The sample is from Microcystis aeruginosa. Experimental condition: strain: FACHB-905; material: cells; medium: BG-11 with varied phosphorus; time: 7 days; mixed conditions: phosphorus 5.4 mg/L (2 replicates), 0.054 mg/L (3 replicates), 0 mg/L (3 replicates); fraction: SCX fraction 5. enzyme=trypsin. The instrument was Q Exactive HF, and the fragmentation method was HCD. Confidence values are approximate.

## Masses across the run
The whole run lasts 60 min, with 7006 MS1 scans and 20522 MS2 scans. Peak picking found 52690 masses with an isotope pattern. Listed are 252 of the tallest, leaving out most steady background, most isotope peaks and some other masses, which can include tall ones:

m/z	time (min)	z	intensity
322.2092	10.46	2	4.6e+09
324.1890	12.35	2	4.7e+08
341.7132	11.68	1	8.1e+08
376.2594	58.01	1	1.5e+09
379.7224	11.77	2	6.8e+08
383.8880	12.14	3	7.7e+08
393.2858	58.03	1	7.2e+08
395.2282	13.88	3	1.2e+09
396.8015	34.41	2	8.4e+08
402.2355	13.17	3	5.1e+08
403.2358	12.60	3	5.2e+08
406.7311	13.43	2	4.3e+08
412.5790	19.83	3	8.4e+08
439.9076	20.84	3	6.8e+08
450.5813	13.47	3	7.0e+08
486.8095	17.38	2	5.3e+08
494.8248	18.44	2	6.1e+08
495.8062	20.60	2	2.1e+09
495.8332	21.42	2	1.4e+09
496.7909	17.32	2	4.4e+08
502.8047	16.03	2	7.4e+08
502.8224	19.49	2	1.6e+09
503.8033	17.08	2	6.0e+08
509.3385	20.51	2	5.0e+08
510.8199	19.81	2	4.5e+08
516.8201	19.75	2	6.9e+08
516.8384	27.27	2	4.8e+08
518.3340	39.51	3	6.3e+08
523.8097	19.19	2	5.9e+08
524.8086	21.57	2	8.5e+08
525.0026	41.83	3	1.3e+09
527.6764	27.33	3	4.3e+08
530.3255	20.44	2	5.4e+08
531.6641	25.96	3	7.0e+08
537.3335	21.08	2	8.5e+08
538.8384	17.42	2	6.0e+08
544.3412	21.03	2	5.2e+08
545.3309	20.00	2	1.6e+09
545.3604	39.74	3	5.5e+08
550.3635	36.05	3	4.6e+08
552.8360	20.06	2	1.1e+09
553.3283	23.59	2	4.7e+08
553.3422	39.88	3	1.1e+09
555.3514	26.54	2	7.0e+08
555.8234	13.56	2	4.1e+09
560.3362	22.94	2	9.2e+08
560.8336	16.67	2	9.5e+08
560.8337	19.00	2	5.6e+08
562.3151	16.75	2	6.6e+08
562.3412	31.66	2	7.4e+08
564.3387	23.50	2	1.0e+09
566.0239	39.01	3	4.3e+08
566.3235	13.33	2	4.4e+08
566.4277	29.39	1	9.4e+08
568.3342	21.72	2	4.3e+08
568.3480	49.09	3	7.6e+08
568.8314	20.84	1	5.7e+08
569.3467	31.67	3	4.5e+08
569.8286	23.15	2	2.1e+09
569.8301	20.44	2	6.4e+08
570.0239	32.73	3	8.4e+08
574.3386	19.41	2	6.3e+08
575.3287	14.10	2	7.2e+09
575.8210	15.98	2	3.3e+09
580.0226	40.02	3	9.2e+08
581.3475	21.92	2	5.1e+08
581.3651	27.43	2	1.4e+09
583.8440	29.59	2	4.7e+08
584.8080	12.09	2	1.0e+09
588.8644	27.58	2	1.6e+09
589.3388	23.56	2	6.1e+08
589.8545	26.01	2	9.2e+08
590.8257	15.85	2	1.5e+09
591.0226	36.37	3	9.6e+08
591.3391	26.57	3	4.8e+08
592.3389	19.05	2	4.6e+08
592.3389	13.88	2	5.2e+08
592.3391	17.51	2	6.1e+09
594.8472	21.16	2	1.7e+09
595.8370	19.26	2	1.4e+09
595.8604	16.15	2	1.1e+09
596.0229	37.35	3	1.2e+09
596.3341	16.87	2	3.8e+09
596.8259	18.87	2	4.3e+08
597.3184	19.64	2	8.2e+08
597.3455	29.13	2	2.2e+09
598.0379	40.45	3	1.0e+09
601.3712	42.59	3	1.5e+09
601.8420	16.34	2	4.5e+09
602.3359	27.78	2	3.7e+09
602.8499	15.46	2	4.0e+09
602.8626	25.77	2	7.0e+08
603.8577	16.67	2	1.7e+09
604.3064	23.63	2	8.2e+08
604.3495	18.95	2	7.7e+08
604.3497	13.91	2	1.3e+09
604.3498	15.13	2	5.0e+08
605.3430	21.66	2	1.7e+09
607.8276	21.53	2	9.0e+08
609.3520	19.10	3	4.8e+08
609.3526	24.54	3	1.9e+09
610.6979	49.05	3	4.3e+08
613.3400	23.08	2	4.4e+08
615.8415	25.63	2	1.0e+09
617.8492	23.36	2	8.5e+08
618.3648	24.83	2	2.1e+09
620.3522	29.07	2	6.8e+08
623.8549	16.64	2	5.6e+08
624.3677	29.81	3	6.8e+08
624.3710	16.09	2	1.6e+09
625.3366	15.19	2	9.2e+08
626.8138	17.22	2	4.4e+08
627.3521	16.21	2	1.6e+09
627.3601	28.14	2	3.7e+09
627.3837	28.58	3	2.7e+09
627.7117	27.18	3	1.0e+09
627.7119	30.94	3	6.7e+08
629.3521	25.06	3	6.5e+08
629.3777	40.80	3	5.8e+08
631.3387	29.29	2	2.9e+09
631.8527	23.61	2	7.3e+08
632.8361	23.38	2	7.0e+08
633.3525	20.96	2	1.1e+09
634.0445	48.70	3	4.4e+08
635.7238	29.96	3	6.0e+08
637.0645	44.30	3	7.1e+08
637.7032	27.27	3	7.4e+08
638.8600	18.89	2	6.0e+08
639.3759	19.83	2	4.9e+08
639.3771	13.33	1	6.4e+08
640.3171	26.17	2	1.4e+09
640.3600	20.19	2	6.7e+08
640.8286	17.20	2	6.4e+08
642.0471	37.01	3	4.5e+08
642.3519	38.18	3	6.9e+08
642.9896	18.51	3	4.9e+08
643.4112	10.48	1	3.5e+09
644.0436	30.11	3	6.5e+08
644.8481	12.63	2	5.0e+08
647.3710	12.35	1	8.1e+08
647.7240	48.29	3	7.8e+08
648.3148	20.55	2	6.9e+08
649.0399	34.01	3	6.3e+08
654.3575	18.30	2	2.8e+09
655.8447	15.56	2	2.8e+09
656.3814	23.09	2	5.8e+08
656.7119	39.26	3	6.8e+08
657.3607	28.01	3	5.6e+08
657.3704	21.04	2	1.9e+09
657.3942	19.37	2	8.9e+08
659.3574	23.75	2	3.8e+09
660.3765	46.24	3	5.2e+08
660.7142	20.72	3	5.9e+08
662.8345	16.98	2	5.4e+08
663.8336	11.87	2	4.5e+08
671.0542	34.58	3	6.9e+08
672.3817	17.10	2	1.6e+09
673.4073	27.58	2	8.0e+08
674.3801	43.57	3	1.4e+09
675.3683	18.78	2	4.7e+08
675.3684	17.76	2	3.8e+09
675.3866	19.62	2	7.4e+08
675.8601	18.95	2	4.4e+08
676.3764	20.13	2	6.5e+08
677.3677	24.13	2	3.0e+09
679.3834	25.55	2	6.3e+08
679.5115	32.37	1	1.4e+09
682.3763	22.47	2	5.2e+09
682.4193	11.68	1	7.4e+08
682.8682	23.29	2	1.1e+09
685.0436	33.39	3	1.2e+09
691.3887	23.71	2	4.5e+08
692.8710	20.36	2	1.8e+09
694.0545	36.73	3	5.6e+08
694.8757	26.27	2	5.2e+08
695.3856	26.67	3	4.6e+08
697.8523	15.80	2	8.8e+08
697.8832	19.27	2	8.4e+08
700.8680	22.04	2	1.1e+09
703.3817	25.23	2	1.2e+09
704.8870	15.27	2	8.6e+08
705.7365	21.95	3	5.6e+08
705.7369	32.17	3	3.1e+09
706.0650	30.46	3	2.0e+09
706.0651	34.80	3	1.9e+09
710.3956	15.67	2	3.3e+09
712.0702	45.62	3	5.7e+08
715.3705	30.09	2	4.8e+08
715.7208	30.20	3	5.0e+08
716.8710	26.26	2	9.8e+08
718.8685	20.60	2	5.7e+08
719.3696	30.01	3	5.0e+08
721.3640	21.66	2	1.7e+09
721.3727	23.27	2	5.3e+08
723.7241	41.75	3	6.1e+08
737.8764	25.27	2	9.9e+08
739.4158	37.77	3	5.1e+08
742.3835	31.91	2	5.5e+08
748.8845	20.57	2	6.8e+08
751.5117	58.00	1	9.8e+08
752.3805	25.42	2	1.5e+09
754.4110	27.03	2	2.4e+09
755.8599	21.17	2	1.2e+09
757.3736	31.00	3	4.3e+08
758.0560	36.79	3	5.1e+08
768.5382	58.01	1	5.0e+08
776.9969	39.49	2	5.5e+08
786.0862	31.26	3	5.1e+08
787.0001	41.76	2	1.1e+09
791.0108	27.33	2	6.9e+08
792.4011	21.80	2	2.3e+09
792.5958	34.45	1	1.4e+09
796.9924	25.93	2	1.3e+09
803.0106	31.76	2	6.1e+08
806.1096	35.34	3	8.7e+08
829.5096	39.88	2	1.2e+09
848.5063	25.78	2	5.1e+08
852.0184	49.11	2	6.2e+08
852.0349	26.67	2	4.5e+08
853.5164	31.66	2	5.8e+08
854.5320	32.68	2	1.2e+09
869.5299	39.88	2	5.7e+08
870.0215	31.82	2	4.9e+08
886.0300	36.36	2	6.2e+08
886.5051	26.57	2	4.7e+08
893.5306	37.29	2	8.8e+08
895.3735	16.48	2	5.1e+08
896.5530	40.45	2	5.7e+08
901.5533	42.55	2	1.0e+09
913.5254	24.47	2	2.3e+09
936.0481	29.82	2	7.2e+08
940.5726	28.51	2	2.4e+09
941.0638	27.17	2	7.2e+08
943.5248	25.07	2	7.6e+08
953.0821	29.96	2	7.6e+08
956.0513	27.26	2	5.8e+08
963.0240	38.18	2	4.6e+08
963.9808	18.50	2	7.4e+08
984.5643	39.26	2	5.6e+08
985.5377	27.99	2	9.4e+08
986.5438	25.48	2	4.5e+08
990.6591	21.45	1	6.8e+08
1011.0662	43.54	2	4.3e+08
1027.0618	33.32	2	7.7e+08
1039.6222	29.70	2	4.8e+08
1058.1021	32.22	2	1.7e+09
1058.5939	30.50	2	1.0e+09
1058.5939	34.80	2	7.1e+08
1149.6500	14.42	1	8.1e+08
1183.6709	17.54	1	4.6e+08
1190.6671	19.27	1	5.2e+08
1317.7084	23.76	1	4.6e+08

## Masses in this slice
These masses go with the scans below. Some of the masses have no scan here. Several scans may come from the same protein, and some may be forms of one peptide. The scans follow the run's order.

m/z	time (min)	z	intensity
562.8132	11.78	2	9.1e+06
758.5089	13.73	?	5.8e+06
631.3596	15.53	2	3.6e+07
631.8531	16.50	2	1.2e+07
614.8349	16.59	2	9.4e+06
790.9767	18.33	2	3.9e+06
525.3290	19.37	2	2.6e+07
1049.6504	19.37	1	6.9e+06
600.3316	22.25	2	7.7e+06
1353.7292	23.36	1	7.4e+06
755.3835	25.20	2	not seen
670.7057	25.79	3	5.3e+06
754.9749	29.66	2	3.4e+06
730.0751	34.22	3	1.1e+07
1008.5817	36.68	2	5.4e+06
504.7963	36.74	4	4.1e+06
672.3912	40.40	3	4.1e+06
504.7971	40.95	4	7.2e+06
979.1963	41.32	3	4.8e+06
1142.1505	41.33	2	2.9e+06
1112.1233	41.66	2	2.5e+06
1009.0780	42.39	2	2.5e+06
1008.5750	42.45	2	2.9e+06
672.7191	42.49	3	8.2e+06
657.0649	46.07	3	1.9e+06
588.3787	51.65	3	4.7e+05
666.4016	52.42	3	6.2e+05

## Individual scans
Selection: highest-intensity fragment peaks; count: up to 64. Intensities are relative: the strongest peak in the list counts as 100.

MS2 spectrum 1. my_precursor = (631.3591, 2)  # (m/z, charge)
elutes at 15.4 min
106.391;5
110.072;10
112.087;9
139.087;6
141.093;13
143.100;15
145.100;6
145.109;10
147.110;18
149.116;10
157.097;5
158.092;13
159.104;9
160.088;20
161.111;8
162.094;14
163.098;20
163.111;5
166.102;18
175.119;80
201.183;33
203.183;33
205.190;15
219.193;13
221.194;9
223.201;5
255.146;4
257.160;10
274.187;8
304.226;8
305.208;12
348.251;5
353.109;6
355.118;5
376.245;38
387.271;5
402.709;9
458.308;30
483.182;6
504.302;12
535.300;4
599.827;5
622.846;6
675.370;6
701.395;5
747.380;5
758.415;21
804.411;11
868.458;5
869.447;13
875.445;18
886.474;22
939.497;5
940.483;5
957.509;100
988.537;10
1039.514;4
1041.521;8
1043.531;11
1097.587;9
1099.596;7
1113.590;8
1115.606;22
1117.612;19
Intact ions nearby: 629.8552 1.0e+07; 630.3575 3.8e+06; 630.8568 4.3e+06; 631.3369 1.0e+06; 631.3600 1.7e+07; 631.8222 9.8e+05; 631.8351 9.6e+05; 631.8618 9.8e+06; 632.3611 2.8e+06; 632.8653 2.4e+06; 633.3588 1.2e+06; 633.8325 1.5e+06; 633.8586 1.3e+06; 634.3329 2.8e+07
Likeliest peptide: (+304.21)-AQGNEALVR
Assignment confidence: 99%
Next best: none
Protein: Uncharacterized protein (MAE_18590, B0JWK1)
Labelled peaks:
ion	m/z
y_1	175.119
b_1	376.245
y_4	458.308
y_8	886.474
y_7	758.415
b_6	875.445
y_1-NH3	158.092
y_8-NH3	869.447
b_5	804.411
y_2-NH3	257.160
b_7	988.537
imm R-NH3	112.087
y_2	274.187
precursor-NH3++	622.846
b_4	675.370
y_6	701.395
a_1	348.251
y_3	387.271
y_8-H2O	868.458

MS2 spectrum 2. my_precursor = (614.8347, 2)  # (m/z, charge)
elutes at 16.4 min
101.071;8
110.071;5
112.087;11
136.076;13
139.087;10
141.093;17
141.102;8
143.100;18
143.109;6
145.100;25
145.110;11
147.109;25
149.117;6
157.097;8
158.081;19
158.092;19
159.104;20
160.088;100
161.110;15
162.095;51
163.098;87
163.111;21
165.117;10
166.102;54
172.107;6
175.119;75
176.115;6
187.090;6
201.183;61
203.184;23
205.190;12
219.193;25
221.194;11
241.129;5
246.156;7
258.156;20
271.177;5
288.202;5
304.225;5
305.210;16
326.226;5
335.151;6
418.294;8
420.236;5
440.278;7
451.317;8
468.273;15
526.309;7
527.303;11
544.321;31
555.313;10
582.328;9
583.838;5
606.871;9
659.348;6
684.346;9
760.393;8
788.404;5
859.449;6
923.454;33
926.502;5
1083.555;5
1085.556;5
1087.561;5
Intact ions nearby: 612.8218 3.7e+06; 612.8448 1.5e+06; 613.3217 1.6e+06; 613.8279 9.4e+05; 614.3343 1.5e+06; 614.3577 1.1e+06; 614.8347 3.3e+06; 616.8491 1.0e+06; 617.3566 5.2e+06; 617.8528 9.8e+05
Likeliest peptide: (+304.21)-YTDQQLR at M+1
Assignment confidence: 95%
Next best: none
Protein: Large ribosomal subunit protein uL1 (rplA, B0JNQ5)
Labelled peaks:
ion	m/z
y_1	175.119
y_4	544.321
y_1-NH3	158.092
intact tag	305.210
b_1	468.273
imm Y	136.076
imm R-NH3	112.087
b_3	684.346
imm Q	101.071
y_6	760.393
y_4-H2O	526.309
a_1	440.278
y_5	659.348
y_2-NH3	271.177
y_2	288.202

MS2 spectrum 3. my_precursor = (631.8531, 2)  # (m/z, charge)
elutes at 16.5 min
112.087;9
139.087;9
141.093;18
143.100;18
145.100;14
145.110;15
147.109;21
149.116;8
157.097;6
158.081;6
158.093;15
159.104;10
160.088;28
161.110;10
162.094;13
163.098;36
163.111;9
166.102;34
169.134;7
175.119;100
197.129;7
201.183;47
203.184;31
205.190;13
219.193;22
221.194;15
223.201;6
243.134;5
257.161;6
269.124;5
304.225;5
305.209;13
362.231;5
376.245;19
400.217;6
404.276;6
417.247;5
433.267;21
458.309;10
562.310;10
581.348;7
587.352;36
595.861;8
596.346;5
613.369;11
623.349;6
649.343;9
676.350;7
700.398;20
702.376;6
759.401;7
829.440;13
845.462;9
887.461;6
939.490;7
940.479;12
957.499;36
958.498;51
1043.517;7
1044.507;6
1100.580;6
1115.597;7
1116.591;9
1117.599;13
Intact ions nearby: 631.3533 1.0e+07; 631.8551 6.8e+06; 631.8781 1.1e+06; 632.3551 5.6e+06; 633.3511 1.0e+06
Relative to scan 1, this peptide measures about 0.99 Da heavier. Recurring here: that scan's b_1, y_1 and y_4. Moved by the same mass: that scan's b_4 to 676.350, y_6 to 702.376, y_7 to 759.401, y_8 to 887.461.
Likeliest peptide: (+304.21)-AQGN(+0.98)EALVR
Assignment confidence: 95%
Next best: none
Protein: Uncharacterized protein (MAE_18590, B0JWK1)
Labelled peaks:
ion	m/z
y_1	175.119
y_5	587.352
b_1	376.245
y_1-NH3	158.093
y_4	458.309
imm R-NH3	112.087
b_4	676.350
y_7	759.401
y_2-NH3	257.161
y_6	702.376
y_8	887.461
precursor-NH3++	623.349

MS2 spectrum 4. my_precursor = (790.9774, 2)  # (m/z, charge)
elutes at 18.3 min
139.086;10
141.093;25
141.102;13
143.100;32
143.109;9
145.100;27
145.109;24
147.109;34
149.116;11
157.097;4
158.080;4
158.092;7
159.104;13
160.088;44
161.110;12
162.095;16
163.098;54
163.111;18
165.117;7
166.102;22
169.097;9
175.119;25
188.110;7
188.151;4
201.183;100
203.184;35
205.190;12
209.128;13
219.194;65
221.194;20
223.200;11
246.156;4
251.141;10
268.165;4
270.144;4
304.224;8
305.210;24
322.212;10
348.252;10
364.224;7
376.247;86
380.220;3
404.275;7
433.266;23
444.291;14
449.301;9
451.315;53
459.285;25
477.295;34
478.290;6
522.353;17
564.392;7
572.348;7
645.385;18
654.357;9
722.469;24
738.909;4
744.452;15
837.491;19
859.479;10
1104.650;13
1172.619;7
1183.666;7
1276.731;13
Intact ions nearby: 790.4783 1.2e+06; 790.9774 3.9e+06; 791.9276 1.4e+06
Likeliest peptide: (+304.21)-ATPAVN(+0.98)TVAK(+304.21)
Assignment confidence: 99%
Next best: none
Protein: Carbonic anhydrase (MAE_36580, B0JNQ0)
Labelled peaks:
ion	m/z
b_1	376.247
y_1	451.315
b_2	477.295
b_2-H2O	459.285
intact tag	305.210
y_4	722.469
y_5	837.491
b_4	645.385
y_2	522.353
b_5	744.452
y_8	1104.650
a_1	348.252
b_6	859.479
a_2	449.301
internal TPA	270.144
internal PAV	268.165

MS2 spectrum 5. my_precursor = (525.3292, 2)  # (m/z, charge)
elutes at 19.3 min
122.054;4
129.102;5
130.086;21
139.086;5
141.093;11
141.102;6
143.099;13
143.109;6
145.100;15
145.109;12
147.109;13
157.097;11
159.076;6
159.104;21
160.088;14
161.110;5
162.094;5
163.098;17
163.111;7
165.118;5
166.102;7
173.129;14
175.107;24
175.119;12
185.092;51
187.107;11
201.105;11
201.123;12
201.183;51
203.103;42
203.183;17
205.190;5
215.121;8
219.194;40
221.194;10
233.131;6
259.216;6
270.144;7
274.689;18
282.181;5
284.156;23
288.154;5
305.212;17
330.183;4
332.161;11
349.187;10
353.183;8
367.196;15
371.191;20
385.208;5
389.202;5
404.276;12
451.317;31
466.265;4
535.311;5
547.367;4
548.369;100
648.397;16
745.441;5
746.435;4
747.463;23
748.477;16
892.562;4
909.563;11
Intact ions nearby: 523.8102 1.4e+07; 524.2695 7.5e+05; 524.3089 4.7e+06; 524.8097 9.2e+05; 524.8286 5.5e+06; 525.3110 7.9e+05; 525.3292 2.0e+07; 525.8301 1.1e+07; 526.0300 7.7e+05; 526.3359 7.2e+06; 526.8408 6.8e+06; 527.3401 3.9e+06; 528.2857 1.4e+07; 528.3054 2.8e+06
Likeliest peptide: TTVSLPK(+304.21)
Assignment confidence: 99%
Next best: none
Protein: Large ribosomal subunit protein uL1 (rplA, B0JNQ5)
Labelled peaks:
ion	m/z
y_2	548.369
b_2-H2O	185.092
b_2	203.103
y_1	451.317
a_2	175.107
b_3-H2O	284.156
b_4-H2O	371.191
intact tag	305.212
y_4	748.477
internal TVS-H2O	270.144
b_4	389.202
internal TVS	288.154

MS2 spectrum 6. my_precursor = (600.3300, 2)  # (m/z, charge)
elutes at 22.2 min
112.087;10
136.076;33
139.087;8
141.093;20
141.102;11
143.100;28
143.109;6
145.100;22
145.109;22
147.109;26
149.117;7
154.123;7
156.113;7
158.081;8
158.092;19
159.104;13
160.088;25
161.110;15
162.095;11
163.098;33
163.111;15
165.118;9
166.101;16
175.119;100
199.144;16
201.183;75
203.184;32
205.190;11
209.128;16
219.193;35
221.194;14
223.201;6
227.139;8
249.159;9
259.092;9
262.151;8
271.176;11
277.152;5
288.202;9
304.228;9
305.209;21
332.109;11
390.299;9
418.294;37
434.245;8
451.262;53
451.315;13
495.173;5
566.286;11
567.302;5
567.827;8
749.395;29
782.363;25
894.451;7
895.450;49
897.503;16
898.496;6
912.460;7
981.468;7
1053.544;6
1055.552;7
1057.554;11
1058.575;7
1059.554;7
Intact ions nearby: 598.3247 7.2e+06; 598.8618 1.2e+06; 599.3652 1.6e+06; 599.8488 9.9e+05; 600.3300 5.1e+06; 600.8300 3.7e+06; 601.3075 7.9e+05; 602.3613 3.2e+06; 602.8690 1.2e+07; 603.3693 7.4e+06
Likeliest peptide: (+304.21)-ISEDYIR
Assignment confidence: 99%
Next best: none
Protein: Carbonic anhydrase (MAE_36580, B0JNQ0)
Labelled peaks:
ion	m/z
y_1	175.119
y_3	451.262
b_1	418.294
imm Y	136.076
b_4	749.395
y_6	782.363
intact tag	305.209
y_1-NH3	158.092
y_4	566.286
internal SED	332.109
y_2-NH3	271.176
imm R-NH3	112.087
a_1	390.299
y_2	288.202
y_3-NH3	434.245
b_5	912.460
b_5-H2O	894.451
internal SEDY	495.173

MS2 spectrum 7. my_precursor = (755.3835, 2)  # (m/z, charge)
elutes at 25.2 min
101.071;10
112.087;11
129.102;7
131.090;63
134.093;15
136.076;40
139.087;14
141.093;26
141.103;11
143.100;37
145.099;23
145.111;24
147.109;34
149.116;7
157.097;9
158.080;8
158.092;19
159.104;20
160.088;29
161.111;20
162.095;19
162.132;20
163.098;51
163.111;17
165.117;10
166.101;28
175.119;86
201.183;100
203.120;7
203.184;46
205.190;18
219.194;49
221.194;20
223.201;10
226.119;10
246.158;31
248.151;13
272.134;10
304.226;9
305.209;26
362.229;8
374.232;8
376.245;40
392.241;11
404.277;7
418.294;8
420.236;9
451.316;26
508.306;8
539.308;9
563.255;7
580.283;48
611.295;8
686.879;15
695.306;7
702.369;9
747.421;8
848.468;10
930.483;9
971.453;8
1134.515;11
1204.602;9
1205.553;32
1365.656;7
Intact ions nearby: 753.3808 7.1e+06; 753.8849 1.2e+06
Likeliest peptide: (+304.21)-AYYLDYQNR
Assignment confidence: 99%
Next best: none
Protein: Superoxide dismutase (sodB, B0JGF5)
Labelled peaks:
ion	m/z
y_1	175.119
y_4	580.283
imm Y	136.076
b_1	376.245
intact tag	305.209
y_1-NH3	158.092
imm R-NH3	112.087
y_8	1134.515
y_2-NH3	272.134
imm Q	101.071
b_5	930.483
b_3	702.369
b_2	539.308
y_7	971.453
y_5	695.306
y_4-NH3	563.255

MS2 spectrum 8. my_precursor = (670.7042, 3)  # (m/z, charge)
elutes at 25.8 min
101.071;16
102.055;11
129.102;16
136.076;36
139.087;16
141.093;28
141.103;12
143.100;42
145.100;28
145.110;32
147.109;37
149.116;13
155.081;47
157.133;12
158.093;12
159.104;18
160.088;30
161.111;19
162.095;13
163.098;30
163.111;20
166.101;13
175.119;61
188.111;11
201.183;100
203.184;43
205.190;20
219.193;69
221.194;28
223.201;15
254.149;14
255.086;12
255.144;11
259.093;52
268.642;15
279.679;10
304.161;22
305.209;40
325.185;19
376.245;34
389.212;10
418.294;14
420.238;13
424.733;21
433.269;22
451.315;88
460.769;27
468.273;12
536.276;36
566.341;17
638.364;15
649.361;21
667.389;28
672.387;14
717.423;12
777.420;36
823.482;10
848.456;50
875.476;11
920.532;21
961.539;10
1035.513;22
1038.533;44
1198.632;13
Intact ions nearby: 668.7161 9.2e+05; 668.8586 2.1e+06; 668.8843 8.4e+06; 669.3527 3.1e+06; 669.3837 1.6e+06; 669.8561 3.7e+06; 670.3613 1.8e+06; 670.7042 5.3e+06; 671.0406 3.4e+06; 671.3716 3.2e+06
Likeliest peptide: (+304.21)-AC(+57.02)LQAIEPGVTDK(+304.21)
Assignment confidence: 90%
Next best: none
Protein: EF-hand domain-containing protein (MAE_23670, B0JH37)
Labelled peaks:
ion	m/z
y_1	451.315
b_5	848.456
intact tag	305.209
b_2	536.276
b_4	777.420
b_1	376.245
y_3	667.389
y_6++	460.769
y_6	920.532
b_3	649.361
y_2	566.341
imm Q	101.071
internal PGV	254.149
imm E	102.055
y_5	823.482
b_6	961.539

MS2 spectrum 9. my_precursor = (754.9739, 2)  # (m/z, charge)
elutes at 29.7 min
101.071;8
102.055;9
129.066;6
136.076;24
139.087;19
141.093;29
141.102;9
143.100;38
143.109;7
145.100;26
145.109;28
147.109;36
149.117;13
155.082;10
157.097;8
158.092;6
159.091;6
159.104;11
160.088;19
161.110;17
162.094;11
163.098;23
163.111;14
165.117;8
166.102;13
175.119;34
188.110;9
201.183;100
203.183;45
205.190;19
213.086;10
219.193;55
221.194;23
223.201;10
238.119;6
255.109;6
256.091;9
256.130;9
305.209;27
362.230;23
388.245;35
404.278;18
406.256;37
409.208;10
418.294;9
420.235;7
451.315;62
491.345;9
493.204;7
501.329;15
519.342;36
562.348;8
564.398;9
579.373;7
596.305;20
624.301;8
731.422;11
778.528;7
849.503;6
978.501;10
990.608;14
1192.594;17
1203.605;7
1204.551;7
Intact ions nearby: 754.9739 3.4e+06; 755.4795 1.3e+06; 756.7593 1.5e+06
Likeliest peptide: (+304.21)-TLPDLTLK(+304.21)
Assignment confidence: 99%
Next best: none
Protein: DUF4335 domain-containing protein (MAE_40590, B0JR12)
Labelled peaks:
ion	m/z
y_1	451.315
b_1	406.256
b_2	519.342
intact tag	305.209
b_2-H2O	501.329
y_6	990.608
b_4	731.422
y_2	564.398
a_2	491.345
y_4	778.528

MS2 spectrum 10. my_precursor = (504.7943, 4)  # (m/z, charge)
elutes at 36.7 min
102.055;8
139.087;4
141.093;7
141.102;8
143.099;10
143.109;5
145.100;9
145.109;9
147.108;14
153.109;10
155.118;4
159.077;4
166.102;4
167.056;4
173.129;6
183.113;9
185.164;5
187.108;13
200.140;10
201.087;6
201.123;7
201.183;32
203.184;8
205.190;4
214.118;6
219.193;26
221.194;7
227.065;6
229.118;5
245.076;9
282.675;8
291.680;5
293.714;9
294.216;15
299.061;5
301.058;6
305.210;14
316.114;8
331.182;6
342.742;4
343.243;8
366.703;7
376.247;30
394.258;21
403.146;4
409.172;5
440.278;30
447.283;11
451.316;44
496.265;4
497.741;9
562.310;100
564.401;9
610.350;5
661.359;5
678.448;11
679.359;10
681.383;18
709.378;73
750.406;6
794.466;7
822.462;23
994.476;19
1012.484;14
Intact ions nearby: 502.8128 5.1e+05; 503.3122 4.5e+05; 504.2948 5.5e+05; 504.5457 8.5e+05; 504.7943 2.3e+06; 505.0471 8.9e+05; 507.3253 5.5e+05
Likeliest peptide: (+304.21)-ASFSAEDLLVNLK(+304.21) at M+1
Assignment confidence: 98%
Next best: none
Protein: Large ribosomal subunit protein uL1 (rplA, B0JNQ5)
Labelled peaks:
ion	m/z
y_1	451.316
b_1	376.247
b_7-H2O	994.476
b_7	1012.484
intact tag	305.210
y_3	678.448
b_4-H2O	679.359
y_2	564.401
imm E	102.055
b_5-H2O	750.406
b_3	610.350

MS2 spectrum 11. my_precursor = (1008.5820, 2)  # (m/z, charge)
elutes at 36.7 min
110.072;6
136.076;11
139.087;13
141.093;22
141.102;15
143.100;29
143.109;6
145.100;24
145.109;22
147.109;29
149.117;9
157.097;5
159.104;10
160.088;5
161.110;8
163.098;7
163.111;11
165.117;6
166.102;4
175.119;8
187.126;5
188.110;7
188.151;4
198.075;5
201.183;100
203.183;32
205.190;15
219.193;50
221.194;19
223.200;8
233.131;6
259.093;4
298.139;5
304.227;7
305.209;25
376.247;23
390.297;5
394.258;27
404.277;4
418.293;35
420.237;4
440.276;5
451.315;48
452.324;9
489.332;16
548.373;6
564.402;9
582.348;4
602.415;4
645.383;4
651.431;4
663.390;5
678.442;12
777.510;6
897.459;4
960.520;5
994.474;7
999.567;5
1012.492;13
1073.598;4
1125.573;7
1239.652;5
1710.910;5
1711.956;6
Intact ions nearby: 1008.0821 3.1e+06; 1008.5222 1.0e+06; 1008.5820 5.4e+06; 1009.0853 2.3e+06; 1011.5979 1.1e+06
Likeliest peptide: (+304.21)-ASFSAEDLLVNLK(+304.21) at M+1
Assignment confidence: 99%
Next best: none
Protein: Large ribosomal subunit protein uL1 (rplA, B0JNQ5)
Labelled peaks:
ion	m/z
y_1	451.315
intact tag	305.209
b_1	376.247
b_7	1012.492
y_3	678.442
y_2	564.402
b_7-H2O	994.474
b_8	1125.573
y_4	777.510
precursor-NH3++	999.567
b_6	897.459
a_3	582.348

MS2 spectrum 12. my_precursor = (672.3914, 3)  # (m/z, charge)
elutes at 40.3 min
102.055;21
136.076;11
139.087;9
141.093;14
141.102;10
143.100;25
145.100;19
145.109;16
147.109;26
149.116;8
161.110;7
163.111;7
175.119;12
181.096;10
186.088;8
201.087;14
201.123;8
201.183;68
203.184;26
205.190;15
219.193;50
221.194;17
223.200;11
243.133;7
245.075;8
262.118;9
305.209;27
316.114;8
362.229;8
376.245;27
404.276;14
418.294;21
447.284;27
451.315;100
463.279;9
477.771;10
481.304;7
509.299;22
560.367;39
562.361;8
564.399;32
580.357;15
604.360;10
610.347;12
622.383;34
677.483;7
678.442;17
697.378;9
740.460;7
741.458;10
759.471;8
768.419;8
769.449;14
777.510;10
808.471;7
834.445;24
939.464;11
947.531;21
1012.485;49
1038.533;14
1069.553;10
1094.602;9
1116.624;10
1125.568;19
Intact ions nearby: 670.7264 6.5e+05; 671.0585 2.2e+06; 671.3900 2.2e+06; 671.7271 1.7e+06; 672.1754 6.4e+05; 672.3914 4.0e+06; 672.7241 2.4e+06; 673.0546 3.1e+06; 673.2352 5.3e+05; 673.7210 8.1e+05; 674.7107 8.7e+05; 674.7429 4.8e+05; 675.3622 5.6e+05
Likeliest peptide: (+304.21)-ASFSAEDLLVNLK(+304.21)
Assignment confidence: 99%
Next best: none
Protein: Large ribosomal subunit protein uL1 (rplA, B0JNQ5)
Labelled peaks:
ion	m/z
y_1	451.315
b_7	1012.485
y_2	564.399
intact tag	305.209
b_1	376.245
imm E	102.055
b_8	1125.568
y_3	678.442
b_3	610.347
y_4	777.510
b_4	697.378
b_2	463.279
internal AED	316.114
b_5	768.419

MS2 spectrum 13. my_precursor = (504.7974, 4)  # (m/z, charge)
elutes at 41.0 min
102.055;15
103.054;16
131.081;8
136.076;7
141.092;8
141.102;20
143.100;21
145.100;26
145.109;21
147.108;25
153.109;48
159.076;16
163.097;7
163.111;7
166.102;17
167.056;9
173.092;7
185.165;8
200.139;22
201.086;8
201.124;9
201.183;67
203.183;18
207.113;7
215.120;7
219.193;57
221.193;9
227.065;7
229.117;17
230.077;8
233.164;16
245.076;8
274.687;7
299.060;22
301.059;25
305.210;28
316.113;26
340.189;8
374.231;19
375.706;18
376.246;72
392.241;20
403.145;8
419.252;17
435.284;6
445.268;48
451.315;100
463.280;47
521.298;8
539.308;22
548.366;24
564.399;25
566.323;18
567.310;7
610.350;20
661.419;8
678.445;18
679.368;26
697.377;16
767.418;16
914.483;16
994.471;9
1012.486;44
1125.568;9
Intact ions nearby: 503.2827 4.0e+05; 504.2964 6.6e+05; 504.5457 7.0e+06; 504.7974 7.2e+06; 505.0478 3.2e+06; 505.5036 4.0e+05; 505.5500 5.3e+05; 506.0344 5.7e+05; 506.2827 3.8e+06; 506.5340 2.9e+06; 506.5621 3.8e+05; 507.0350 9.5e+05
Likeliest peptide: (+304.21)-ASFSAEDLLVNLK(+304.21) at M+1
Assignment confidence: 99%
Next best: none
Protein: Large ribosomal subunit protein uL1 (rplA, B0JNQ5)
Labelled peaks:
ion	m/z
y_1	451.315
b_1	376.246
b_2-H2O	445.268
b_2	463.280
b_7	1012.486
intact tag	305.210
internal AED	316.113
b_4-H2O	679.368
y_2	564.399
b_3	610.350
y_3	678.445
b_4	697.377
imm E	102.055
b_7-H2O	994.471
b_8	1125.568
internal SAED	403.145
y_3-NH3	661.419
a_2	435.284

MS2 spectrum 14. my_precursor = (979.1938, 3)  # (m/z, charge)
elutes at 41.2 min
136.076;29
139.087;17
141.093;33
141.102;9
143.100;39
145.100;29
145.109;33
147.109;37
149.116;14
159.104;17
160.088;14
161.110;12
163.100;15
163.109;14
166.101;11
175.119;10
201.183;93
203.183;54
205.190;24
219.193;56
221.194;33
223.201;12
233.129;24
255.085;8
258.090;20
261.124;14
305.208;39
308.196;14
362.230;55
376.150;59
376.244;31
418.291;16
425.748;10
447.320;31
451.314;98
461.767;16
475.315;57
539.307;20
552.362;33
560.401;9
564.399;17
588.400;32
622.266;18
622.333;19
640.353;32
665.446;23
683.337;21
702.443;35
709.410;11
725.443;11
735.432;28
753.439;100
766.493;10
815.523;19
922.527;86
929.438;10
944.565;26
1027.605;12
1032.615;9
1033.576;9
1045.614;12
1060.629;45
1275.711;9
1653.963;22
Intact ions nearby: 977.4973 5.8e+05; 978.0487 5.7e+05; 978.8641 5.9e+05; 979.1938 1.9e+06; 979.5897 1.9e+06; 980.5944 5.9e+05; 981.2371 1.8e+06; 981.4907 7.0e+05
Likeliest peptide: (+304.21)-AYTLPPLPYDYTALEPC(+57.02)ITK(+304.21) at M+1
Assignment confidence: 90%
Next best: none
Protein: Superoxide dismutase (sodB, B0JGF5)
Labelled peaks:
ion	m/z
b_4	753.439
y_1	451.314
y_5	922.527
internal PYD	376.150
b_7	1060.629
intact tag	305.208
y_2	552.362
b_3	640.353
b_1	376.244
imm Y	136.076
b_4-H2O	735.432
y_3	665.446
internal PPLPYD	683.337
b_2	539.307
y_5++	461.767
internal LPP	308.196
a_4	725.443

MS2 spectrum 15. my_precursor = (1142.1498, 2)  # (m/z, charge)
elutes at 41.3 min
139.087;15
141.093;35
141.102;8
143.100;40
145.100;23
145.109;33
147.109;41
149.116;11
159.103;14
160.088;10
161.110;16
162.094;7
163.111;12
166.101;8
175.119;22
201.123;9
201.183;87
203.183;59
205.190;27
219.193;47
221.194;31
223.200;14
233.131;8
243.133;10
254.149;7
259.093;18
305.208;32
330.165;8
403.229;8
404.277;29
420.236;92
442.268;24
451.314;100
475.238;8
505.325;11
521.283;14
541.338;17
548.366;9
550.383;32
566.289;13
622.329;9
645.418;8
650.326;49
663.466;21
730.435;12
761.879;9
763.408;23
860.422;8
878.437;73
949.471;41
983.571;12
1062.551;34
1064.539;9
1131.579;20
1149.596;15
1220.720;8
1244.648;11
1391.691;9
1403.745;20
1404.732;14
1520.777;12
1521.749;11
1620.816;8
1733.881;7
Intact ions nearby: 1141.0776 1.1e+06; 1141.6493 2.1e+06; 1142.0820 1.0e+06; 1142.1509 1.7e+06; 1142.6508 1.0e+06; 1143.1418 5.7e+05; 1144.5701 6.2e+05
Likeliest peptide: (+304.21)-DTELDALSLEEVIVK(+304.21) at M+1
Assignment confidence: 99%
Next best: none
Protein: Superoxide dismutase (sodB, B0JGF5)
Labelled peaks:
ion	m/z
y_1	451.314
b_1	420.236
b_5	878.437
b_3	650.326
b_6	949.471
b_7	1062.551
y_2	550.383
intact tag	305.208
b_4	763.408
y_3	663.466
b_8-H2O	1131.579
b_8	1149.596
b_2	521.283
b_9-H2O	1244.648
a_3	622.329
y_8	1220.720
b_5-H2O	860.422
internal SLE	330.165

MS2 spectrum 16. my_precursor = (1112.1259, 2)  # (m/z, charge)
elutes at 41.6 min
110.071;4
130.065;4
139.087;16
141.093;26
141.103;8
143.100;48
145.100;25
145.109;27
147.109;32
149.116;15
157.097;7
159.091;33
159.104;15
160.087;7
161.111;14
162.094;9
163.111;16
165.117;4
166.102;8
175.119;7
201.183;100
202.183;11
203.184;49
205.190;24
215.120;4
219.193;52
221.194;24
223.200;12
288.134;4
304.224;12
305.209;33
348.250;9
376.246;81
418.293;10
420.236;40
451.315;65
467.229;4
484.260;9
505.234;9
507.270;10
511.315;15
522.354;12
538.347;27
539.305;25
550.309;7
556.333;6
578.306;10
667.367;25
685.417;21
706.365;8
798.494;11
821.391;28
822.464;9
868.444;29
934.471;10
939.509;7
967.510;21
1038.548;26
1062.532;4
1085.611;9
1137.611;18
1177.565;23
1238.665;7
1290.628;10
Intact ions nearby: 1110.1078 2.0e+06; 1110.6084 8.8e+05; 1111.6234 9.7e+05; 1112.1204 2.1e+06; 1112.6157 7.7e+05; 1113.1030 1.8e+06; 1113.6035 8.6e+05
Likeliest peptide: (+304.21)-AYQSNVAVTWLFSK(+304.21) at M+1
Assignment confidence: 99%
Next best: none
Protein: Flavin-dependent dehydrogenase (MAE_07730, B0JQD6)
Labelled peaks:
ion	m/z
b_1	376.246
y_1	451.315
intact tag	305.209
imm W	159.091
b_5	868.444
y_2	538.347
b_7	1038.548
b_2	539.305
b_3	667.367
y_3	685.417
b_6	967.510
b_8	1137.611
a_2	511.315
y_4	798.494
y_6	1085.611
a_1	348.250
b_9	1238.665
a_6	939.509

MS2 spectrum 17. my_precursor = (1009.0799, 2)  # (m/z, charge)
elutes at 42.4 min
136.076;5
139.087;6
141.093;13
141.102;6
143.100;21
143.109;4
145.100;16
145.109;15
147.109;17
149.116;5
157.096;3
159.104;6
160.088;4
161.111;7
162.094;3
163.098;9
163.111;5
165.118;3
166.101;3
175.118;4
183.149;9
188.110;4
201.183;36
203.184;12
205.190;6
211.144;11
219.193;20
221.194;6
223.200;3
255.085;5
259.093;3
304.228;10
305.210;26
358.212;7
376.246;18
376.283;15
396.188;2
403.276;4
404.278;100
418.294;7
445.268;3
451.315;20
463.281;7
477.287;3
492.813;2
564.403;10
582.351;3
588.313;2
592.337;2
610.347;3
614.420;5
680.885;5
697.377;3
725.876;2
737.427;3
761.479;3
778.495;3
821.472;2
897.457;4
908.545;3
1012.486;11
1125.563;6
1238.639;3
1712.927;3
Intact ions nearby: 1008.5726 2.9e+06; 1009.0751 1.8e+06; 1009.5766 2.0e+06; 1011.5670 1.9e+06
Likeliest peptide: (+304.21)-ASFSAEDLLVN(+0.98)LK(+304.21) at M+1
Assignment confidence: 80%
Next best: (+304.21)-ASFSAEDLLVNLK(+304.21) at M+2 (10%)
Protein: Large ribosomal subunit protein uL1 (rplA, B0JNQ5)
Labelled peaks, assuming the first:
ion	m/z
intact tag	305.210
y_1	451.315
b_1	376.246
b_7	1012.486
y_2	564.403
b_2	463.281
b_8	1125.563
b_6	897.457
y_4-NH3	761.479
b_2-H2O	445.268
b_4	697.377
b_9	1238.639
b_3	610.347
a_3	582.351
y_4	778.495
b_3-H2O	592.337

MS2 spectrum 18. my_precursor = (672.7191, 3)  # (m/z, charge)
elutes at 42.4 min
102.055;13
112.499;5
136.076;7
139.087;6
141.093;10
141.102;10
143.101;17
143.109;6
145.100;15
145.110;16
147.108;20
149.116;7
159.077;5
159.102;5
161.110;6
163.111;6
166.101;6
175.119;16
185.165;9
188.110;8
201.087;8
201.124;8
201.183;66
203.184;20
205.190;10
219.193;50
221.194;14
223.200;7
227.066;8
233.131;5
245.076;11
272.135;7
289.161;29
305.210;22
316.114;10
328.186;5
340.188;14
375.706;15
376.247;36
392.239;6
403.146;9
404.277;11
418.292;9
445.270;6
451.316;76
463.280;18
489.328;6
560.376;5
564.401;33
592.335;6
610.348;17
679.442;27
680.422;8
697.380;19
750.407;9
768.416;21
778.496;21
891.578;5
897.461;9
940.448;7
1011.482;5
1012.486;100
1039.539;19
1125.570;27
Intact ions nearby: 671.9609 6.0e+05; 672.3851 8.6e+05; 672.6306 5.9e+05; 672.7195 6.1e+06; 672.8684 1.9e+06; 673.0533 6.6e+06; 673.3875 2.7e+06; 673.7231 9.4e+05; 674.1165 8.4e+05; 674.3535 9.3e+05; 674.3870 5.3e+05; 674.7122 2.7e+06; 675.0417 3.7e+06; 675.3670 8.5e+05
Against scan 12, the neutral mass is about 0.98 Da heavier. Shared peaks include that scan's b_2, b_3, b_4, b_5, b_7, b_8, y_1 and y_2. Shifted by that mass: that scan's y_4 to 778.496.
Likeliest peptide: (+304.21)-ASFSAEDLLVN(+0.98)LK(+304.21)
Assignment confidence: 98%
Next best: none
Protein: Large ribosomal subunit protein uL1 (rplA, B0JNQ5)
Labelled peaks:
ion	m/z
b_7	1012.486
y_1	451.316
b_1	376.247
y_2	564.401
b_8	1125.570
intact tag	305.210
b_5	768.416
y_4	778.496
b_4	697.380
b_2	463.280
b_3	610.348
imm E	102.055
internal ED	245.076
internal AED	316.114
b_6	897.461
b_5-H2O	750.407
internal SAED	403.146
internal AE	201.087
internal ED-H2O	227.066
b_2-H2O	445.270
b_3-H2O	592.335
internal SA	159.077
y_5	891.578
internal LVN(+0.98)	328.186

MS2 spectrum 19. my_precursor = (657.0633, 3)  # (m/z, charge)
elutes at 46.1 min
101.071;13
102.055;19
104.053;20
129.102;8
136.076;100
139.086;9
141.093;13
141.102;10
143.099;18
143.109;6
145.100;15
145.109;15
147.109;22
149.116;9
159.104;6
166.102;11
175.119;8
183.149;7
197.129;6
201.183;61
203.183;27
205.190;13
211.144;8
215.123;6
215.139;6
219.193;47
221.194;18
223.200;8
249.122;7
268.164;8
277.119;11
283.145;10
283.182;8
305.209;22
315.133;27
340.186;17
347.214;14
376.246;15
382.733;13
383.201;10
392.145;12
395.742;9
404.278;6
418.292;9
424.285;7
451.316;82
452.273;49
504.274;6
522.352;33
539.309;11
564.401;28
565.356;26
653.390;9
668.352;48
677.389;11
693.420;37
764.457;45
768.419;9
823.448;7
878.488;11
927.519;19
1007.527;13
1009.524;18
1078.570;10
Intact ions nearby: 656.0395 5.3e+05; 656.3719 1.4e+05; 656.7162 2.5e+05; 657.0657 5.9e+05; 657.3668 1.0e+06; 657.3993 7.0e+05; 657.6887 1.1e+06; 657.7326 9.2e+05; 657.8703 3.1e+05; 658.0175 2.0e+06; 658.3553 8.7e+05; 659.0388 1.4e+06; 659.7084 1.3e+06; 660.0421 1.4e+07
Likeliest peptide: (+304.21)-AYEPLEALTLLK(+304.21)
Assignment confidence: 99%
Next best: none
Protein: Large ribosomal subunit protein uL1 (rplA, B0JNQ5)
Labelled peaks:
ion	m/z
imm Y	136.076
y_1	451.316
b_3	668.352
y_2	564.401
intact tag	305.209
imm E	102.055
internal EPL	340.186
b_1	376.246
b_6	1007.527
b_5	878.488
b_2	539.309
b_7	1078.570

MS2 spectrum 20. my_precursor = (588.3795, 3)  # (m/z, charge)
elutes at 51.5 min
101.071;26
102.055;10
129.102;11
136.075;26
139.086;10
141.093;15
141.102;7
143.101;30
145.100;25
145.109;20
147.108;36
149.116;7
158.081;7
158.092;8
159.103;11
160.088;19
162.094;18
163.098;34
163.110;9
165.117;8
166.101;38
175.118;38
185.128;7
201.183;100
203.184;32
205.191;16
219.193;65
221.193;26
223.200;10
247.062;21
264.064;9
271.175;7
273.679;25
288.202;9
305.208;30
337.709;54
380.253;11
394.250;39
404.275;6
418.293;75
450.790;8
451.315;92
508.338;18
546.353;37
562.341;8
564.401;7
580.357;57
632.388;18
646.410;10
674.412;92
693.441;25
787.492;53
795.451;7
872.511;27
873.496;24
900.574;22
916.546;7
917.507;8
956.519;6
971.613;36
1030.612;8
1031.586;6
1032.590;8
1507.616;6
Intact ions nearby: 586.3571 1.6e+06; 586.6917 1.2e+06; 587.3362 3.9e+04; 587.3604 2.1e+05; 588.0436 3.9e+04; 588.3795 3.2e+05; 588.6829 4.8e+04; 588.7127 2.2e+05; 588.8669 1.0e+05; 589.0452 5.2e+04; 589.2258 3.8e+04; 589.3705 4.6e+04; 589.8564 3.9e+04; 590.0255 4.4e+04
Likeliest peptide: (+304.21)-LQQILAVLEK(+304.21)
Assignment confidence: 99%
Next best: none
Protein: DNA repair protein RadA (radA, B0JG32)
Labelled peaks:
ion	m/z
b_3	674.412
y_1	451.315
b_1	418.293
y_2	580.357
b_4	787.492
b_2	546.353
b_6	971.613
intact tag	305.208
imm Q	101.071
y_3	693.441
b_5	900.574
a_3	646.410
imm E	102.055
y_2-H2O	562.341

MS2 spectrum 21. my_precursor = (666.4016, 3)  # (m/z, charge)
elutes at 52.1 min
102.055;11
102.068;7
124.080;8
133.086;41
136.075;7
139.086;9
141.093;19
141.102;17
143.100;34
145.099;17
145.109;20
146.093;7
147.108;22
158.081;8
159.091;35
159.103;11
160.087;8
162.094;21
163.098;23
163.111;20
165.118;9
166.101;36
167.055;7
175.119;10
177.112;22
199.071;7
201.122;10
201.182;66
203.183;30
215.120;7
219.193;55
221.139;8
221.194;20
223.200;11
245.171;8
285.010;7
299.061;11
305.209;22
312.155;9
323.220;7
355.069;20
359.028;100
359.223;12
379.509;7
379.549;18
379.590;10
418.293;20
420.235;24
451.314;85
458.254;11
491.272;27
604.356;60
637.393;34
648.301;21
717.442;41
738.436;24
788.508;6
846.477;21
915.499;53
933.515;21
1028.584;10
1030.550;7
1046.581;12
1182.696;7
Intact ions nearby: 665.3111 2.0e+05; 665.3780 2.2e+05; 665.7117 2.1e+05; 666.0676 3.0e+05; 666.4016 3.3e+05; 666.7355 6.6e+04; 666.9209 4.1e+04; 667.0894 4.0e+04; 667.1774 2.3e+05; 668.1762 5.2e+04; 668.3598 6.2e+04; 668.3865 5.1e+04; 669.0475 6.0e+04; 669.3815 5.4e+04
Likeliest peptide: (+304.21)-DALLESLLVTWK(+304.21) at M+1
Assignment confidence: 99%
Next best: none
Protein: EF-hand domain-containing protein (MAE_23670, B0JH37)
Labelled peaks:
ion	m/z
y_1	451.314
b_3	604.356
b_6-H2O	915.499
b_4	717.442
imm W	159.091
y_2	637.393
b_2	491.272
b_1	420.235
y_3	738.436
intact tag	305.209
b_6	933.515
b_5	846.477
b_7	1046.581
imm E	102.055
b_7-H2O	1028.584

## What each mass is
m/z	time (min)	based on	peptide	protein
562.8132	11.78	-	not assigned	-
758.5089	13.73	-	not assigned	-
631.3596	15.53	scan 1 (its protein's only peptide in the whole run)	(+304.21)-AQGNEALVR	Uncharacterized protein (B0JWK1) (rests on one peptide)
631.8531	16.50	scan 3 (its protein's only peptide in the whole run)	(+304.21)-AQGN(+0.98)EALVR	Uncharacterized protein (B0JWK1) (rests on one peptide)
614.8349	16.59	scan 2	(+304.21)-YTDQQLR at M+1	rplA
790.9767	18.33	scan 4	(+304.21)-ATPAVN(+0.98)TVAK(+304.21)	Carbonic anhydrase (B0JNQ0)
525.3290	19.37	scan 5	TTVSLPK(+304.21)	rplA
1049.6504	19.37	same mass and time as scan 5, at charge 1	TTVSLPK(+304.21)	rplA
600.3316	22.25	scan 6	(+304.21)-ISEDYIR	Carbonic anhydrase (B0JNQ0)
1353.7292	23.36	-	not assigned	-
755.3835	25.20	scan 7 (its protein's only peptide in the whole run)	(+304.21)-AYYLDYQNR	sodB (rests on one peptide)
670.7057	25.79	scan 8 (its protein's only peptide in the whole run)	(+304.21)-AC(+57.02)LQAIEPGVTDK(+304.21)	EF-hand domain-containing protein (B0JH37) (rests on one peptide)
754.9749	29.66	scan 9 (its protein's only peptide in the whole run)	(+304.21)-TLPDLTLK(+304.21)	DUF4335 domain-containing protein (B0JR12) (rests on one peptide)
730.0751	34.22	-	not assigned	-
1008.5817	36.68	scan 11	(+304.21)-ASFSAEDLLVNLK(+304.21) at M+1	rplA
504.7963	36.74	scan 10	(+304.21)-ASFSAEDLLVNLK(+304.21) at M+1	rplA
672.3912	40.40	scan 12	(+304.21)-ASFSAEDLLVNLK(+304.21)	rplA
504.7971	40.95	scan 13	(+304.21)-ASFSAEDLLVNLK(+304.21) at M+1	rplA
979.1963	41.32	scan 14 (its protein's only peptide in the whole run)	(+304.21)-AYTLPPLPYDYTALEPC(+57.02)ITK(+304.21) at M+1	sodB (rests on one peptide)
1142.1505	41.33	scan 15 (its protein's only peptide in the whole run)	(+304.21)-DTELDALSLEEVIVK(+304.21) at M+1	sodB (rests on one peptide)
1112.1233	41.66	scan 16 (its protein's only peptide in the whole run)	(+304.21)-AYQSNVAVTWLFSK(+304.21) at M+1	Flavin-dependent dehydrogenase (B0JQD6) (rests on one peptide)
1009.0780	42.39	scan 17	(+304.21)-ASFSAEDLLVN(+0.98)LK(+304.21) at M+1 (uncertain)	rplA
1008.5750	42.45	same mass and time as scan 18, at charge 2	(+304.21)-ASFSAEDLLVN(+0.98)LK(+304.21)	rplA
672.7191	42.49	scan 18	(+304.21)-ASFSAEDLLVN(+0.98)LK(+304.21)	rplA
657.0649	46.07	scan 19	(+304.21)-AYEPLEALTLLK(+304.21)	rplA
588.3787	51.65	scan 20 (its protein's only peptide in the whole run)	(+304.21)-LQQILAVLEK(+304.21)	radA (rests on one peptide)
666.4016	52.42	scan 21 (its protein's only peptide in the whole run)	(+304.21)-DALLESLLVTWK(+304.21) at M+1	EF-hand domain-containing protein (B0JH37) (rests on one peptide)

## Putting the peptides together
- Scans 2, 5, 10, 11, 12, 13, 17, 18 and 19: 4 peptides of Large ribosomal subunit protein uL1 (rplA, B0JNQ5). These scans cover residues 20-31, 54-67 and 178-190 of its 237 residues.
- Scans 4 and 6: 2 peptides of Carbonic anhydrase (MAE_36580, B0JNQ0). These scans cover residues 231-237 and 245-254 of its 282 residues.
- Scans 7, 14 and 15: 3 peptides of Superoxide dismutase (sodB, B0JGF5). These scans cover residues 2-21, 45-59 and 166-174 of its 199 residues.
- Scans 8 and 21: 2 peptides of EF-hand domain-containing protein (MAE_23670, B0JH37). These scans cover residues 553-564 and 680-692 of its 723 residues.